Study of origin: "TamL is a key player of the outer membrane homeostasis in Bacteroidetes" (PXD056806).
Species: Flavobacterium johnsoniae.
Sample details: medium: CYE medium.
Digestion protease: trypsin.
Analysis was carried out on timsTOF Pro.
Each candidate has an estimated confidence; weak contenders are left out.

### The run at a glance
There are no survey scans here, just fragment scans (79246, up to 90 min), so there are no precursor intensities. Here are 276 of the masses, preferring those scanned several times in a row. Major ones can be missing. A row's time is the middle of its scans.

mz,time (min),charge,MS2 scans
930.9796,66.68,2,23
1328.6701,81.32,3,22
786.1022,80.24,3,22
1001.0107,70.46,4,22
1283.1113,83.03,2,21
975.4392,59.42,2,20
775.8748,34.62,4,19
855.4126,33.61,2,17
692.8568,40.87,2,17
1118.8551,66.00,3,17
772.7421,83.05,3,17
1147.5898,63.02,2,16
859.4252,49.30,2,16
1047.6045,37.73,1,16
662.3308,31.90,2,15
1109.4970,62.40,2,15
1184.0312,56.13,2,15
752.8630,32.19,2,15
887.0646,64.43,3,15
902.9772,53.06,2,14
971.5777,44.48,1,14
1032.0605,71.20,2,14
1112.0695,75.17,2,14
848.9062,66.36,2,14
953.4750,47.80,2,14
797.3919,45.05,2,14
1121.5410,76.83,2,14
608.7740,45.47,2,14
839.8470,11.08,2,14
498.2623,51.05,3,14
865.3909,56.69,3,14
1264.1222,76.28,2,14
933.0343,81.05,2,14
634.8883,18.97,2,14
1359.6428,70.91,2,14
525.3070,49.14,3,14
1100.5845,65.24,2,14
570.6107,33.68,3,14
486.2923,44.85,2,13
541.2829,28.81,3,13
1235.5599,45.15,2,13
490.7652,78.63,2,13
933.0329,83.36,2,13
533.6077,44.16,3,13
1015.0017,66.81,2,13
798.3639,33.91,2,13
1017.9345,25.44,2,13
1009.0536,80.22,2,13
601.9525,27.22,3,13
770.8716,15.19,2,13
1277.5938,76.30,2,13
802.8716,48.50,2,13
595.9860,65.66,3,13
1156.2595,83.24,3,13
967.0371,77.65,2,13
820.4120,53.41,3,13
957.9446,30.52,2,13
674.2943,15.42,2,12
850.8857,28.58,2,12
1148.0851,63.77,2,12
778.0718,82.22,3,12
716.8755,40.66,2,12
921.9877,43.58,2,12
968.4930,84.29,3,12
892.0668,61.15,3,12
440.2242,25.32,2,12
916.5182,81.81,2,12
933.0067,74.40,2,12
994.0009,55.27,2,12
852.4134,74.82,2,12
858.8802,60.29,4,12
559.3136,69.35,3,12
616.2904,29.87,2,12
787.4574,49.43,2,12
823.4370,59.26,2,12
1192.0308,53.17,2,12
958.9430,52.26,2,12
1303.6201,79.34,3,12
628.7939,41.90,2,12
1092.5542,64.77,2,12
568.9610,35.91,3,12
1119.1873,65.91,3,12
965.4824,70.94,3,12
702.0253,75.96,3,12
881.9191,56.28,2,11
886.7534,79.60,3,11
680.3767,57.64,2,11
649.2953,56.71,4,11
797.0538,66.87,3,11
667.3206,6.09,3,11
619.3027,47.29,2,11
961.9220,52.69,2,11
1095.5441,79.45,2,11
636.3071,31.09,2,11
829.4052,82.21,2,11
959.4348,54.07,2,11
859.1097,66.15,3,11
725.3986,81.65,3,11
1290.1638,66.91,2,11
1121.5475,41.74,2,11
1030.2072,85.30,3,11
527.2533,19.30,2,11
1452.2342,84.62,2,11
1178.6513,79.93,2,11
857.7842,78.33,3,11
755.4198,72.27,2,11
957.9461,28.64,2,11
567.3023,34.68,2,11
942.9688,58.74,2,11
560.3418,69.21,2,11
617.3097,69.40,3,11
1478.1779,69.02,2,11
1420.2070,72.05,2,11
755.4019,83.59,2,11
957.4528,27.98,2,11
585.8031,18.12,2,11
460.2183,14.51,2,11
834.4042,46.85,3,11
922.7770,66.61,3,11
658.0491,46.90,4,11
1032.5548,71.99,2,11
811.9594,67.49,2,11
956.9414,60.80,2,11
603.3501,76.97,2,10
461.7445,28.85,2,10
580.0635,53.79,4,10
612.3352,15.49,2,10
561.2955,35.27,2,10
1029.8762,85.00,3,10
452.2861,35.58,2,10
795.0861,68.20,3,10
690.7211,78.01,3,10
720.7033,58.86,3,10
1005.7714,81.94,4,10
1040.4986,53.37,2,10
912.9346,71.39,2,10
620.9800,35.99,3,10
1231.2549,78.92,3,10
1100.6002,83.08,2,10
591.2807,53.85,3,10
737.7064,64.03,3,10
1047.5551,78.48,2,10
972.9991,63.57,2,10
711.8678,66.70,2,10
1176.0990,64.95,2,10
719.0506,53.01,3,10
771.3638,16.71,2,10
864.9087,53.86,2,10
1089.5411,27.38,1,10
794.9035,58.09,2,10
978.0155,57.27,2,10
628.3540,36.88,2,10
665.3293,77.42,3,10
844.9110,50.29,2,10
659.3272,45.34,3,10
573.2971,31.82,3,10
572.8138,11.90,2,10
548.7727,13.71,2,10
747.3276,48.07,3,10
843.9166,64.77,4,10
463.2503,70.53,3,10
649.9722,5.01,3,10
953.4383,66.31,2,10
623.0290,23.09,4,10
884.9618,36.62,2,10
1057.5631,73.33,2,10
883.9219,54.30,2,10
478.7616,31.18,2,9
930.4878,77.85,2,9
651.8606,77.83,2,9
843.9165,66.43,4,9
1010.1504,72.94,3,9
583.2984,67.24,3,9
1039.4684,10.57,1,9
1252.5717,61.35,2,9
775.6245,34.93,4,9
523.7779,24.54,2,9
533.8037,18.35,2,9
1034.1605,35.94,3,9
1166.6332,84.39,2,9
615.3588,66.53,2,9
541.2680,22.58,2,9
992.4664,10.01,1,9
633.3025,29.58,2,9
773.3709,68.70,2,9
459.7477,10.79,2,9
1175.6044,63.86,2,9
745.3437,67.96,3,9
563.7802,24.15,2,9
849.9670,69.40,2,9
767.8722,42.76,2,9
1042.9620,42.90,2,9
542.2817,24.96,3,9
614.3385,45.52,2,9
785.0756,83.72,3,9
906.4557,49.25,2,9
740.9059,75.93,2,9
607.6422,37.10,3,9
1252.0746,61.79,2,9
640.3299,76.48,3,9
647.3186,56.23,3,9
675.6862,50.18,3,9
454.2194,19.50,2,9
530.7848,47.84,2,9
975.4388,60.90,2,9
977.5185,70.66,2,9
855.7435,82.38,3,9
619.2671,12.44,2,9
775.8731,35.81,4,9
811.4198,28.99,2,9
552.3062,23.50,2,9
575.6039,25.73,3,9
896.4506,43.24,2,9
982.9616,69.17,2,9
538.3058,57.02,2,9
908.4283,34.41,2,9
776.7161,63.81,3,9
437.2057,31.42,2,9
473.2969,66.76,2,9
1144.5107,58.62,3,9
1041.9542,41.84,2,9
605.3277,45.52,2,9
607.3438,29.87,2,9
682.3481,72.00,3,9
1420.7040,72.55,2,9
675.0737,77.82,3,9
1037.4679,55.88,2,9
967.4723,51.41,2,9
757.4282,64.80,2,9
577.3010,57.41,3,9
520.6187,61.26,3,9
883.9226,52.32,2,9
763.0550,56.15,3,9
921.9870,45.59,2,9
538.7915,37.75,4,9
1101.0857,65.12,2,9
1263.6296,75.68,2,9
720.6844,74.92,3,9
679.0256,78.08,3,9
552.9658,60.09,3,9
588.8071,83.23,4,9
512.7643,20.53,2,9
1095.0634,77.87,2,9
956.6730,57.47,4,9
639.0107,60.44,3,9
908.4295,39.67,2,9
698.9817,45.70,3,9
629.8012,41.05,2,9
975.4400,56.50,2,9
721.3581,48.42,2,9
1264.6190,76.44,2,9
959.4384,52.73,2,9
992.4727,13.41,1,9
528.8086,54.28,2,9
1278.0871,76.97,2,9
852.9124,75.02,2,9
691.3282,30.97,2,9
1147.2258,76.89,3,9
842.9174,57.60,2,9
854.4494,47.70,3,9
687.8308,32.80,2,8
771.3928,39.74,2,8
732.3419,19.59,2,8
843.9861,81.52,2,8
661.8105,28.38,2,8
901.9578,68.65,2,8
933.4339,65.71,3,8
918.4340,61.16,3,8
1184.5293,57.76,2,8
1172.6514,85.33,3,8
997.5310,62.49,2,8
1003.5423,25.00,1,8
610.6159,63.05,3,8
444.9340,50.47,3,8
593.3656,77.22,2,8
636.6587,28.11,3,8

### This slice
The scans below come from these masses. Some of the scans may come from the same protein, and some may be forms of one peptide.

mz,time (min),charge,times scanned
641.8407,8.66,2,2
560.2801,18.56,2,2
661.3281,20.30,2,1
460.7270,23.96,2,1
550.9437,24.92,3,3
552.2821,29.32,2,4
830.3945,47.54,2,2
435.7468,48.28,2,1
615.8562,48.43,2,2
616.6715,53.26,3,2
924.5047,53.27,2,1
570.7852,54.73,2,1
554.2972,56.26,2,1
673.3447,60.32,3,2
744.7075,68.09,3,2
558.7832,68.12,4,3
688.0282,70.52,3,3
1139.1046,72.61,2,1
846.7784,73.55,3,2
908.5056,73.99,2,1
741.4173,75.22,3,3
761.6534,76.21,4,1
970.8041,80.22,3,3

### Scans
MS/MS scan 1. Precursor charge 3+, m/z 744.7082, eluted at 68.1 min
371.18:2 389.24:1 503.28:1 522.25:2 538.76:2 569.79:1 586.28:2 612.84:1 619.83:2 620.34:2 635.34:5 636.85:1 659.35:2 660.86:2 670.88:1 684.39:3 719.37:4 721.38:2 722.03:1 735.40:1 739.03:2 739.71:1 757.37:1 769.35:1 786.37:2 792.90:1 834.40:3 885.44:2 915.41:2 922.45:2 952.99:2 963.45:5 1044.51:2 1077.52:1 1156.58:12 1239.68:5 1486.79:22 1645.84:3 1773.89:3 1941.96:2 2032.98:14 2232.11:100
Ion assignments: 389.24 is y3, 522.25 is b9²⁺, 538.76 is y9²⁺, 569.79 is b10-H2O²⁺, 586.28 is b5, 635.34 is b11²⁺, 659.35 is y11²⁺, 719.37 is y6, 739.03 is p-NH3³⁺, 757.37 is b13²⁺, 769.35 is b7-NH3, 786.37 is b7, 792.90 is b14²⁺, 834.40 is y7, 915.41 is b8, 922.45 is b16²⁺, 963.45 is y8, 1156.58 is b10, 2032.98 is y17, 2232.11 is p
Best hit: AKEEQEAEKLIEDAQMLEK
Probability: 99%
Source protein: 3-methyl-2-oxobutanoate hydroxymethyltransferase (panB, A5FAQ5)

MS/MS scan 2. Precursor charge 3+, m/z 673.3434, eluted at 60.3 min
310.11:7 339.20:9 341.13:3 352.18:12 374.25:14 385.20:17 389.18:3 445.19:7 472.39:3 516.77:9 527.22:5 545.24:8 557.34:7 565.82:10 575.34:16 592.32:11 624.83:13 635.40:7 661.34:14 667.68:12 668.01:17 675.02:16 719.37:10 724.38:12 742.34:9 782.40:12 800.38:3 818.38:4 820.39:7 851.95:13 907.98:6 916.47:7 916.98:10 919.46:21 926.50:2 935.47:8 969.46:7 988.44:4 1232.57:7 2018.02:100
Ion assignments: 352.18 is y6²⁺, 374.25 is y3, 516.77 is y9²⁺, 800.38 is y7-H2O, 851.95 is y15²⁺, 916.47 is y16²⁺, 916.98 is y16²⁺ isotope, 969.46 is b8-NH3, 2018.02 is p
Best hit: WEIDKISNLTDEAEKAR
Probability: 90%
Source protein: Acyl-[acyl-carrier-protein] desaturase (SAMN05444388_108145, A0A1M6PN58)

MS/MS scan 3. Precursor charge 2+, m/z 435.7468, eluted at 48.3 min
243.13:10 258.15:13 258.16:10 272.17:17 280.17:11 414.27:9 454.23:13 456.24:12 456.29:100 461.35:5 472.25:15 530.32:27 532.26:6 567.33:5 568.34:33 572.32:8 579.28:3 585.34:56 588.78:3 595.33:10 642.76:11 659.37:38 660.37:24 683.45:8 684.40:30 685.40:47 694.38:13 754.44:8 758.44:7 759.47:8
Ion assignments: 258.16 is a2, 456.29 is y4, 567.33 is y5-H2O, 585.34 is y5, 684.40 is y6
Best hit: WVEPARL
Probability: 98%
Source protein: Acyl-[acyl-carrier-protein] desaturase (SAMN05444388_108145, A0A1M6PN58)

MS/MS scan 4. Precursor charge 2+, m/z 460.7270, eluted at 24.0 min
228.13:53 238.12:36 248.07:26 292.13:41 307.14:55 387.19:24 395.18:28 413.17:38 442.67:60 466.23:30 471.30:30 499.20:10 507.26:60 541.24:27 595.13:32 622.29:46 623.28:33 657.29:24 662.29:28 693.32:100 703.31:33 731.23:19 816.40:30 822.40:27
Ion assignments: 228.13 is b2, 307.14 is y2, 387.19 is int. ADLS, 507.26 is y4, 622.29 is y5, 693.32 is y6
Best hit: NLADLSC[Carbamidomethyl]K
Probability: 99%
Source protein: Polysaccharide biosynthesis protein CapD (Fjoh_0328, A5FN62)

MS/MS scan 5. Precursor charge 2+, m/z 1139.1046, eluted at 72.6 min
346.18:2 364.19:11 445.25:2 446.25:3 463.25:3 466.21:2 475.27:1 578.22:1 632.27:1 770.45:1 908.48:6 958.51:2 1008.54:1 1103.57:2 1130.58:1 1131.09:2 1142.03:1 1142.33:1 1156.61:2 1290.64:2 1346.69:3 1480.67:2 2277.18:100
Ion assignments: 346.18 is b3-H2O, 364.19 is b3, 445.25 is b4-H2O, 463.25 is b4, 958.51 is b16²⁺, 1103.57 is y9, 1130.58 is p-NH3²⁺, 1131.09 is p-NH3²⁺ isotope, 1156.61 is b10-H2O, 2277.18 is p
Best hit: VYTVPLISDWENQKEISQK
Probability: 60%
Source protein: Polysaccharide biosynthesis protein CapD (Fjoh_0328, A5FN62), if the peptide is right

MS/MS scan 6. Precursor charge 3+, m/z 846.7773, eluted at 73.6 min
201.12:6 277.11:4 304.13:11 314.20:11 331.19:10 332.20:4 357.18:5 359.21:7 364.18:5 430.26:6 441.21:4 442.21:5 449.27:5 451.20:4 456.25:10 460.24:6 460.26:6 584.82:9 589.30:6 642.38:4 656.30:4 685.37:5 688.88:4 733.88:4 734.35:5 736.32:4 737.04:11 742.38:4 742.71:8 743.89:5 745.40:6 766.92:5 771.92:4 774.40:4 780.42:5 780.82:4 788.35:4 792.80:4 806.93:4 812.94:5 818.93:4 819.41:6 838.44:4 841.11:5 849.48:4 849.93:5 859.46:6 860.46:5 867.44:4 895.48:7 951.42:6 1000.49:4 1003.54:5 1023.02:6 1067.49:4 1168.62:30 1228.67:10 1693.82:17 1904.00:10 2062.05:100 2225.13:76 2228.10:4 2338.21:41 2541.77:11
Ion assignments: 201.12 is b2, 314.20 is b3, 359.21 is y3, 460.26 is y4, 589.30 is y5, 742.38 is y21³⁺, 742.71 is y21³⁺ isotope, 766.92 is y14²⁺, 841.11 is p-NH3³⁺, 859.46 is y16²⁺, 1023.02 is y20-NH3²⁺, 1904.00 is y18, 2062.05 is y20, 2225.13 is y21, 2338.21 is y22
Best hit: TVIYGTDANAISVANALKFETPSR
Probability: 90%
Source protein: Polysaccharide biosynthesis protein CapD (Fjoh_0328, A5FN62)

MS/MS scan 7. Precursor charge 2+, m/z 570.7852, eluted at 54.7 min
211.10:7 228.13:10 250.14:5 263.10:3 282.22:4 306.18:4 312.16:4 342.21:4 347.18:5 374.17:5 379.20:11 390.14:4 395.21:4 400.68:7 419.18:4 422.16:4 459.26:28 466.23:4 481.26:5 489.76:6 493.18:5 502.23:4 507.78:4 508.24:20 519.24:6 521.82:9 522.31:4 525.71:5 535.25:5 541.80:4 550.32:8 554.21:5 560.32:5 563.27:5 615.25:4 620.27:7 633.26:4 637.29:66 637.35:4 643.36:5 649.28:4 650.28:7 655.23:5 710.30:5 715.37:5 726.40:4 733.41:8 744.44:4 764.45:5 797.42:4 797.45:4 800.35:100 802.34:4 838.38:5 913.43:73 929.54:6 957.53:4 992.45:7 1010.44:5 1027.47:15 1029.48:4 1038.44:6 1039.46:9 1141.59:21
Ion assignments: 211.10 is b2-NH3, 228.13 is b2, 379.20 is y3, 400.68 is y6²⁺, 508.24 is y4, 620.27 is y5-NH3, 637.29 is y5, 800.35 is y6, 913.43 is y7, 1010.44 is y8-NH3, 1027.47 is y8
Best hit: LNLYEEMTK
Probability: 99%
Source protein: 3-methyl-2-oxobutanoate hydroxymethyltransferase (panB, A5FAQ5)

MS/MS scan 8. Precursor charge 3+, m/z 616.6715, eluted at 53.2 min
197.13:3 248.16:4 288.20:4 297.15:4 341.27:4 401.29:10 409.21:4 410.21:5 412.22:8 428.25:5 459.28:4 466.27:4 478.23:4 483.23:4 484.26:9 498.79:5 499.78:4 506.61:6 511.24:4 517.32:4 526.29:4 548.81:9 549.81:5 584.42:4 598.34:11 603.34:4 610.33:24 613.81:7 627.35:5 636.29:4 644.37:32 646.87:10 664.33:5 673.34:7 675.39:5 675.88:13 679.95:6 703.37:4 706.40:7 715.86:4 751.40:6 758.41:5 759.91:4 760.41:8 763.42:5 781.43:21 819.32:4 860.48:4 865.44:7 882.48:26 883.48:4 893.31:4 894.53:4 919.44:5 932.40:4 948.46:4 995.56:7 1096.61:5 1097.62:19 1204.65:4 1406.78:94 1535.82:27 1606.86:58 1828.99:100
Ion assignments: 197.13 is int. PV, 288.20 is y2, 401.29 is y3, 548.81 is y9²⁺, 598.34 is y10²⁺, 627.35 is y5-NH3, 636.29 is b7-NH3, 644.37 is y5, 646.87 is y11²⁺, 675.39 is y12²⁺, 715.86 is b14-NH3²⁺, 759.91 is y14-NH3²⁺, 763.42 is y6-H2O, 781.43 is y6, 860.48 is y16²⁺, 865.44 is y7-NH3, 882.48 is y7, 995.56 is y8, 1096.61 is y9, 1204.65 is b12, 1406.78 is y13, 1535.82 is y14, 1606.86 is y15
Best hit: QIAEGGPVTITHQDIIR
Probability: 99%
Source protein: Polysaccharide biosynthesis protein CapD (Fjoh_0328, A5FN62)

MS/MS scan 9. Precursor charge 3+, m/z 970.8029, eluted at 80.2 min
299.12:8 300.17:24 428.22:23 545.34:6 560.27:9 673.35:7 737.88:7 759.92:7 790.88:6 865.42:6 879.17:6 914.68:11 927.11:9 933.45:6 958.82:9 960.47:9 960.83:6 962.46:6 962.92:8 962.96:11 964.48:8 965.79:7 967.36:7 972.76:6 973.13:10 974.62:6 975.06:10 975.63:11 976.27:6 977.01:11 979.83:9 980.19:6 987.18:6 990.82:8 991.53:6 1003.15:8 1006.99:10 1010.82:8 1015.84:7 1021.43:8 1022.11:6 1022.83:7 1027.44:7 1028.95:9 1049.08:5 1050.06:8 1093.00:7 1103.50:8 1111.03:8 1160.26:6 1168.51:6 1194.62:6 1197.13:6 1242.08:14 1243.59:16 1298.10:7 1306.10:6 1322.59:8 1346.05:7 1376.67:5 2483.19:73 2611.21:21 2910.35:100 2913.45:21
Ion assignments: 300.17 is b2, 428.22 is b3, 545.34 is y4, 962.46 is y16²⁺, 962.96 is y16²⁺ isotope, 1242.08 is y21²⁺, 1306.10 is y22²⁺, 2483.19 is y21, 2611.21 is y22
Best hit: IWQPSDFLPNSEGENFFEEVKELR
Probability: 60%
Source protein: Acyl-[acyl-carrier-protein] desaturase (SAMN05444388_108145, A0A1M6PN58), if the peptide is right

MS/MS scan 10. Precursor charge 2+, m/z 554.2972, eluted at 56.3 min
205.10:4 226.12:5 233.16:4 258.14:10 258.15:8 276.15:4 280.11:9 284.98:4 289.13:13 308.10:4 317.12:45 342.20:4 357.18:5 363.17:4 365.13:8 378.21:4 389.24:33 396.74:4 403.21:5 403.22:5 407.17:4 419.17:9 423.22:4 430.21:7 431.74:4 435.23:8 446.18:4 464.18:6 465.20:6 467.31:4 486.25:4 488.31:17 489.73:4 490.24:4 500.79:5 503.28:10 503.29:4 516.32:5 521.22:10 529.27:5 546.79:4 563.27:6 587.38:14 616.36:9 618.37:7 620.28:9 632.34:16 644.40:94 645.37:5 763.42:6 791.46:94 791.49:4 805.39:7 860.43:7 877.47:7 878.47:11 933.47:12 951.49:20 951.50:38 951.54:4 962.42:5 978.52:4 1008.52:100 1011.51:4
Ion assignments: 205.10 is int. FG, 258.15 is y2-H2O, 276.15 is y2, 280.11 is int. C[Carbamidomethyl]F-CO, 289.13 is a3, 308.10 is int. C[Carbamidomethyl]F, 317.12 is b3, 342.20 is int. VLE, 365.13 is int. GC[Carbamidomethyl]F, 389.24 is y3, 446.18 is b4-H2O, 488.31 is y4, 521.22 is b5, 587.38 is y5, 620.28 is b6, 644.40 is y6, 791.46 is y7, 933.47 is y8-H2O, 951.50 is y8, 1008.52 is y9
Best hit: VGC[Carbamidomethyl]FGVVLEK
Probability: 99%
Source protein: 3-methyl-2-oxobutanoate hydroxymethyltransferase (panB, A5FAQ5)

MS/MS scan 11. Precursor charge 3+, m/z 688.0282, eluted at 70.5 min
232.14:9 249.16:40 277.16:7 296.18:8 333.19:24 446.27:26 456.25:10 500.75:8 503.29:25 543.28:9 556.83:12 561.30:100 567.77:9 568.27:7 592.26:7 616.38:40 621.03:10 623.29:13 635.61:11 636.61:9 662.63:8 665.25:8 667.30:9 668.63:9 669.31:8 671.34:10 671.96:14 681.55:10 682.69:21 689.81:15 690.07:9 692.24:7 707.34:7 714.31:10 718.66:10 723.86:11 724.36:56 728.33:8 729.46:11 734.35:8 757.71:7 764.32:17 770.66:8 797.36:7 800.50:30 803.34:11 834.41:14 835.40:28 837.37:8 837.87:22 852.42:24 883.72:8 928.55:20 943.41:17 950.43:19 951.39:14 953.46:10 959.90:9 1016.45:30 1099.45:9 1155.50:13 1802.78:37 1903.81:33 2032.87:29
Ion assignments: 503.29 is y4, 556.83 is y10²⁺, 567.77 is b10²⁺, 616.38 is y5, 623.29 is b11-NH3²⁺, 667.30 is b12²⁺, 707.34 is b6, 723.86 is b13²⁺, 729.46 is y6, 800.50 is y7, 928.55 is y8, 950.43 is b8
Best hit: HVPLMEENPSQAILTNIR
Probability: 90%
Source protein: Polysaccharide biosynthesis protein CapD (Fjoh_0328, A5FN62)

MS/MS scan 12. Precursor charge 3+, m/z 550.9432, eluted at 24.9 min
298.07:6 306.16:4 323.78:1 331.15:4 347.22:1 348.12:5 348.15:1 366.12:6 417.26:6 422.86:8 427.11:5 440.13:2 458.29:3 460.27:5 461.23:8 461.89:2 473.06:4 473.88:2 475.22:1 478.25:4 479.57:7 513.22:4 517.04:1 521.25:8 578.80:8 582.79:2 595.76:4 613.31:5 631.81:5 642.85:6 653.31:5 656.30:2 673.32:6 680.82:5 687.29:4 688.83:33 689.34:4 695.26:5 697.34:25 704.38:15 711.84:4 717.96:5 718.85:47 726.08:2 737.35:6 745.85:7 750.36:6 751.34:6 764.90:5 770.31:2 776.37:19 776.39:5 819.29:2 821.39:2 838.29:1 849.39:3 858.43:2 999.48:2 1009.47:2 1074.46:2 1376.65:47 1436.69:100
Ion assignments: none
Best hit: no reliable match

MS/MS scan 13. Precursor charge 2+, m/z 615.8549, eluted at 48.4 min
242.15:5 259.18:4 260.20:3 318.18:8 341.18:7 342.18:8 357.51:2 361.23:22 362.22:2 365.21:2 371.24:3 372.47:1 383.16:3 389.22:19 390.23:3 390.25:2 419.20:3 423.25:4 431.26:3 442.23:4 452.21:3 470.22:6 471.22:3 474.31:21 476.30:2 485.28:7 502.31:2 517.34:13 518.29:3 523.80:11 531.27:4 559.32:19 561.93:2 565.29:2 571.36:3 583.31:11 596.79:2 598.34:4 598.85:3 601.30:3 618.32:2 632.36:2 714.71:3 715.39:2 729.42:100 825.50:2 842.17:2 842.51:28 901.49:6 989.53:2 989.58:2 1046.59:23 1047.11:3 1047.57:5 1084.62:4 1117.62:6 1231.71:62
Ion assignments: 242.15 is b3, 260.20 is y2, 341.18 is int. PDK, 361.23 is a4, 365.21 is y6²⁺, 389.22 is b4, 470.22 is int. PDKE, 502.31 is b5, 517.34 is y4, 523.80 is y9²⁺, 559.32 is y10²⁺, 583.31 is int. PDKEI, 632.36 is y5, 729.42 is y6, 842.51 is y7, 989.58 is y8, 1046.59 is y9, 1084.62 is b10, 1117.62 is y10
Best hit: LAGFIPDKEIK
Probability: 99%
Source protein: Polysaccharide biosynthesis protein CapD (Fjoh_0328, A5FN62)

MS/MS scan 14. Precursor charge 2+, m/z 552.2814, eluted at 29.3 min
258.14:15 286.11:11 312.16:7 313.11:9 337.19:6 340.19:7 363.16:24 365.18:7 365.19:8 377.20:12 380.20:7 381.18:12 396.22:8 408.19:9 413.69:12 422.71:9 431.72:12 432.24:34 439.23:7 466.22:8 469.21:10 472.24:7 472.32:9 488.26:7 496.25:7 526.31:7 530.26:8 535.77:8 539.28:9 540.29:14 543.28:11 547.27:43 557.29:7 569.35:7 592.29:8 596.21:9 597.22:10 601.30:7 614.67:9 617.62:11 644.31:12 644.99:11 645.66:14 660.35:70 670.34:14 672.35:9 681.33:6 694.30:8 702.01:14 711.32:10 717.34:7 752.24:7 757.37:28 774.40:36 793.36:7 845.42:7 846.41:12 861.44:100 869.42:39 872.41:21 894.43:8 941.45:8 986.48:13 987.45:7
Ion assignments: 258.14 is y2-H2O, 312.16 is b3-H2O, 422.71 is y8-NH3²⁺, 432.24 is y4, 539.28 is b5-H2O, 543.28 is p-H2O²⁺, 547.27 is y5, 557.29 is b5, 660.35 is y6, 711.32 is b7-H2O, 757.37 is y7-NH3, 774.40 is y7, 861.44 is y8
Best hit: ELSNLDGVEK
Probability: 99%
Source protein: Fjo10 (fjo10, Q9EZL5)

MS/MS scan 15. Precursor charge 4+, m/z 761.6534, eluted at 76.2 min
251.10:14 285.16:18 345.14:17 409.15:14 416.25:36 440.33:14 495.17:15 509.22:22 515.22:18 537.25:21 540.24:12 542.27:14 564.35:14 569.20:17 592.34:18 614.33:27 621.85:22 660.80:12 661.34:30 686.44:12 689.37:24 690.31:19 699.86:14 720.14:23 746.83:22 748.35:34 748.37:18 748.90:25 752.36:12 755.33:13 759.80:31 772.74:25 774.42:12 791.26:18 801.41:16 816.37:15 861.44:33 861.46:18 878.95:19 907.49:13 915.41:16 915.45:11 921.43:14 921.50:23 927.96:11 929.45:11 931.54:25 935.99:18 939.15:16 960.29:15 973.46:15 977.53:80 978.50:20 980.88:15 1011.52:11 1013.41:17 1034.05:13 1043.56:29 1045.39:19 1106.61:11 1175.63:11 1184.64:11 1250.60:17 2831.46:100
Ion assignments: 416.25 is y4, 661.34 is y6, 748.37 is y7, 861.46 is y8, 1011.52 is y18-H2O²⁺, 2831.46 is y25
Best hit: IVIILDHAETPLHNLC[Carbamidomethyl]LETLSMNPTAK
Probability: 60%
Source protein: Polysaccharide biosynthesis protein CapD (Fjoh_0328, A5FN62), if the peptide is right

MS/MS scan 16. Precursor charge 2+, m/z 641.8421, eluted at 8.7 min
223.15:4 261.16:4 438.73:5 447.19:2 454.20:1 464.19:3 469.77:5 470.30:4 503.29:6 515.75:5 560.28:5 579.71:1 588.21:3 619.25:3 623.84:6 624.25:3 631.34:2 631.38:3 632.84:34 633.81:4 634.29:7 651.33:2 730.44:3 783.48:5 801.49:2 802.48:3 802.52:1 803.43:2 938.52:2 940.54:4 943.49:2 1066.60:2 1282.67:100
Ion assignments: 261.16 is y3, 438.73 is b9-NH3²⁺, 464.19 is b5-H2O, 469.77 is y9²⁺, 503.29 is y5, 560.28 is b12-NH3²⁺, 631.38 is y6, 632.84 is p-H2O²⁺, 634.29 is b7-H2O, 730.44 is y7, 783.48 is y8-H2O, 801.49 is y8, 1066.60 is y11, 1282.67 is p
Best hit: ESGAHAVKLEGGK
Probability: 99%
Source protein: 3-methyl-2-oxobutanoate hydroxymethyltransferase (panB, A5FAQ5)

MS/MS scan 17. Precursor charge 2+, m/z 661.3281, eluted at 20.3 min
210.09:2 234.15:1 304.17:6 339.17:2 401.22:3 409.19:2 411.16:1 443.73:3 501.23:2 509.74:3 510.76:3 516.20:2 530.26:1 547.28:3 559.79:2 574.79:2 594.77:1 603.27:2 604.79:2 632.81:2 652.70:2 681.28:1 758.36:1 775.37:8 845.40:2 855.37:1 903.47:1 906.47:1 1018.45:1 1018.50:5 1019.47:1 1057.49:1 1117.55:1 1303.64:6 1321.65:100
Ion assignments: 234.15 is y2, 304.17 is b3, 401.22 is y4-H2O, 501.23 is y9-NH3²⁺, 509.74 is y9²⁺, 530.26 is b5-NH3, 547.28 is b5, 632.81 is y11²⁺, 775.37 is b7, 903.47 is y8, 1018.50 is y9, 1117.55 is y10, 1321.65 is p
Best hit: GFVDKNNQNASK
Probability: 99%
Source protein: Polysaccharide biosynthesis protein CapD (Fjoh_0328, A5FN62)

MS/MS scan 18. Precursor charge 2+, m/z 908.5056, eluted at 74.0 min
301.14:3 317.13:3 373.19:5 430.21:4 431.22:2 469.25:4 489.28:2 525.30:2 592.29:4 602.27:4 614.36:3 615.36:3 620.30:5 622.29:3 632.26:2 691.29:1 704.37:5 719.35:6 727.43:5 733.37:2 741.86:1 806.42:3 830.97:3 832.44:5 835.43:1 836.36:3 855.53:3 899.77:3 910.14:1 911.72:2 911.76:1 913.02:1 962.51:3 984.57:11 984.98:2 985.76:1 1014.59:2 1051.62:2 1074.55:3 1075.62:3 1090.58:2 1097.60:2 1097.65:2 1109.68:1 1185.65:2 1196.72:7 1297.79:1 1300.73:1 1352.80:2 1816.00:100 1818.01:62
Against scan 10, this peptide measures about 708.42 Da heavier. Recurring here: that scan's b3. Shifted by that mass: that scan's y2 to 984.57 (y9 here), y3 to 1097.65 (y10 here), y4 to 1196.72 (y11 here), y6 to 1352.80 (y13 here).
Ion assignments: 317.13 is b3, 602.27 is b6-H2O, 614.36 is y6, 719.35 is b7, 727.43 is y7, 832.44 is b8, 855.53 is y8, 984.57 is y9, 1097.65 is y10, 1185.65 is b11-NH3, 1196.72 is y11, 1352.80 is y13, 1816.00 is p
Best hit: VGC[Carbamidomethyl]FGVVLEKIPADLAK
Probability: 99%
Source protein: 3-methyl-2-oxobutanoate hydroxymethyltransferase (panB, A5FAQ5)

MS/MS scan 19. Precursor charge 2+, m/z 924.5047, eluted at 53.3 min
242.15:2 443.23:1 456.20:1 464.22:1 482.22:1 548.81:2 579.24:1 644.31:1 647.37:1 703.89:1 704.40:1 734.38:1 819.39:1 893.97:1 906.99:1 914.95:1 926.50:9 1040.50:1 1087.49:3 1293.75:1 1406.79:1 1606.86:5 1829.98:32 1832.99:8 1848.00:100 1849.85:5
The same neutral mass as scan 8, in a different charge state and at about the same time. Recurring here: that scan's y9²⁺, y13 and y15.
Ion assignments: 242.15 is b2, 482.22 is b5-NH3, 548.81 is y9²⁺, 703.89 is y13²⁺, 734.38 is b8-H2O, 1406.79 is y13, 1606.86 is y15, 1848.00 is p
Best hit: QIAEGGPVTITHQDIIR
Probability: 60%
Source protein: Polysaccharide biosynthesis protein CapD (Fjoh_0328, A5FN62), if the peptide is right

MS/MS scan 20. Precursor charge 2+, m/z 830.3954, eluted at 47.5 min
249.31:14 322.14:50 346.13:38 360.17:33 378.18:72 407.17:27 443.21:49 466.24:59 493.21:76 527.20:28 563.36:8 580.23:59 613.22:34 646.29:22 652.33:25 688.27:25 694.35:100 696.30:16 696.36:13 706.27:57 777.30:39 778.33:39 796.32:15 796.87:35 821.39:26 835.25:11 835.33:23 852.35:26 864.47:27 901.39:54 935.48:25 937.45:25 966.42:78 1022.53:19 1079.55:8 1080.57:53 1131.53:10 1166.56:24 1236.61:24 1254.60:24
Ion assignments: none
Best hit: not identified

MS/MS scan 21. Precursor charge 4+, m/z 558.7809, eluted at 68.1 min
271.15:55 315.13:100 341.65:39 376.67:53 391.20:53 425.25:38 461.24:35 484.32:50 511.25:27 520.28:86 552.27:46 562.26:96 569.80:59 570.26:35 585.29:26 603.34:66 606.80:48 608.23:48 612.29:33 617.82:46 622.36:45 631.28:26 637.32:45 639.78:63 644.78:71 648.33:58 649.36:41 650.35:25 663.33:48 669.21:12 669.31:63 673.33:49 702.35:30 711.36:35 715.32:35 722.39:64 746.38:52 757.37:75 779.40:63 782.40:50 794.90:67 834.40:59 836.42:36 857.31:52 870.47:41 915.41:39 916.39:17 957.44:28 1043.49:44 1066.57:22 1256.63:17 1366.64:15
Same neutral mass as scan 1, in a different charge state and at about the same time. Recurring here: that scan's b8, b13²⁺ and y7.
Ion assignments: 315.13 is int. DAQ, 520.28 is y4, 569.80 is b10-H2O²⁺, 648.33 is y5, 650.35 is y11-H2O²⁺, 702.35 is y6-NH3, 715.32 is b6, 757.37 is b13²⁺, 834.40 is y7, 915.41 is b8, 1043.49 is b9
Best hit: AKEEQEAEKLIEDAQMLEK
Probability: 90%
Source protein: 3-methyl-2-oxobutanoate hydroxymethyltransferase (panB, A5FAQ5)

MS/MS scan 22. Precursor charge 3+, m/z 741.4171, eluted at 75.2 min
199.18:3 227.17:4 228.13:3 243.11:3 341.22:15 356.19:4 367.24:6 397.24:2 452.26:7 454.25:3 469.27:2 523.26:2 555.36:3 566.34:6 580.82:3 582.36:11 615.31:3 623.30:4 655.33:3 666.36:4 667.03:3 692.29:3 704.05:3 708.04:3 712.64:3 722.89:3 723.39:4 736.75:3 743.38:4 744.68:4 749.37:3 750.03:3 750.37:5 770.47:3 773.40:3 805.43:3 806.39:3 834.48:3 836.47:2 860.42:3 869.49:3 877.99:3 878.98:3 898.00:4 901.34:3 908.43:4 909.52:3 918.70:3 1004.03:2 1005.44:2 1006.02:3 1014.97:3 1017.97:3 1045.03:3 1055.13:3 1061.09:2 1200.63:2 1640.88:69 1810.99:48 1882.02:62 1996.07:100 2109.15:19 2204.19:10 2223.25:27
Ion assignments: 199.18 is a2, 228.13 is int. LN, 243.11 is int. NAG, 341.22 is b3, 356.19 is int. LNAG, 367.24 is int. GIPV, 469.27 is b5, 582.36 is b6, 909.52 is b9, 1640.88 is y15, 1810.99 is y17, 1882.02 is y18, 1996.07 is y19, 2109.15 is y20
Best hit: ILNAGIPVMGHLGLTPQSIYK
Probability: 90%
Source protein: 3-methyl-2-oxobutanoate hydroxymethyltransferase (panB, A5FAQ5)

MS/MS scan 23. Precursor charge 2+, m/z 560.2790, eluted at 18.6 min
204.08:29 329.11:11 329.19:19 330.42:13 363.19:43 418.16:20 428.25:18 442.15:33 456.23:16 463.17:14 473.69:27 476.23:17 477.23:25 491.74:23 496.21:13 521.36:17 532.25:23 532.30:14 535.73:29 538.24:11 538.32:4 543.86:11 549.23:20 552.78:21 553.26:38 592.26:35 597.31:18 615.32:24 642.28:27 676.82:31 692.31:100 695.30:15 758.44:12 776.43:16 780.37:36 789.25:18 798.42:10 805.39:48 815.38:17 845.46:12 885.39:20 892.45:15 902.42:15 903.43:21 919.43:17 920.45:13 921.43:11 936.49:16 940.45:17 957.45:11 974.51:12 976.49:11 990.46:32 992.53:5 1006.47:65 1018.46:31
Ion assignments: 428.25 is b4, 476.23 is y4, 692.31 is y6, 805.39 is y7, 902.42 is y8-NH3, 919.43 is y8, 1006.47 is y9
Best hit: ISNLTDEAEK
Probability: 99%
Source protein: Acyl-[acyl-carrier-protein] desaturase (SAMN05444388_108145, A0A1M6PN58)

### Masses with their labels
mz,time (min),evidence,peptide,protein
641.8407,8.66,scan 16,ESGAHAVKLEGGK,panB
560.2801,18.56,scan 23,ISNLTDEAEK,Acyl-[acyl-carrier-protein] desaturase (A0A1M6PN58)
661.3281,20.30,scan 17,GFVDKNNQNASK,Polysaccharide biosynthesis protein CapD (A5FN62)
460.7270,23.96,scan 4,NLADLSC[Carbamidomethyl]K,Polysaccharide biosynthesis protein CapD (A5FN62)
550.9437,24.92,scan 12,no label,-
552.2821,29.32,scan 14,ELSNLDGVEK,fjo10
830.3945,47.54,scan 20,no label,-
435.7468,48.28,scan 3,WVEPARL,Acyl-[acyl-carrier-protein] desaturase (A0A1M6PN58)
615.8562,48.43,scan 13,LAGFIPDKEIK,Polysaccharide biosynthesis protein CapD (A5FN62)
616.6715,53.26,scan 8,QIAEGGPVTITHQDIIR,Polysaccharide biosynthesis protein CapD (A5FN62)
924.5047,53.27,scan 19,QIAEGGPVTITHQDIIR (uncertain),"Polysaccharide biosynthesis protein CapD (A5FN62), if the peptide is right"
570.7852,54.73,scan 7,LNLYEEMTK,panB
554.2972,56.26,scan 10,VGC[Carbamidomethyl]FGVVLEK,panB
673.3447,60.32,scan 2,WEIDKISNLTDEAEKAR,Acyl-[acyl-carrier-protein] desaturase (A0A1M6PN58)
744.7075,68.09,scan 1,AKEEQEAEKLIEDAQMLEK,panB
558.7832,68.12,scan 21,AKEEQEAEKLIEDAQMLEK,panB
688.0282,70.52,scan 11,HVPLMEENPSQAILTNIR,Polysaccharide biosynthesis protein CapD (A5FN62)
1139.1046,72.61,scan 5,VYTVPLISDWENQKEISQK (uncertain),"Polysaccharide biosynthesis protein CapD (A5FN62), if the peptide is right"
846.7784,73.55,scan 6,TVIYGTDANAISVANALKFETPSR,Polysaccharide biosynthesis protein CapD (A5FN62)
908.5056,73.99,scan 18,VGC[Carbamidomethyl]FGVVLEKIPADLAK,panB
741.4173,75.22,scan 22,ILNAGIPVMGHLGLTPQSIYK,panB
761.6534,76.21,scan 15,IVIILDHAETPLHNLC[Carbamidomethyl]LETLSMNPTAK (uncertain),"Polysaccharide biosynthesis protein CapD (A5FN62), if the peptide is right"
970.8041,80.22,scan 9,IWQPSDFLPNSEGENFFEEVKELR (uncertain),"Acyl-[acyl-carrier-protein] desaturase (A0A1M6PN58), if the peptide is right"

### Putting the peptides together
- Scans 1, 7, 10, 16, 18, 21 and 22: 6 peptides of 3-methyl-2-oxobutanoate hydroxymethyltransferase (panB, A5FAQ5). These scans cover residues 114-126, 135-155, 163-198 and 243-251 of its 272 residues.
- Scans 2, 3 and 23: 3 peptides of Acyl-[acyl-carrier-protein] desaturase (SAMN05444388_108145, A0A1M6PN58). These scans cover residues 280-296 and 324-330 of its 330 residues. Scan 9 may belong here too.
- Scans 4, 6, 8, 11, 13 and 17: 6 peptides of Polysaccharide biosynthesis protein CapD (Fjoh_0328, A5FN62). These scans cover residues 132-155, 160-171, 356-373, 377-384, 456-472 and 517-527 of its 613 residues. Scans 5, 15 and 19 may belong here too.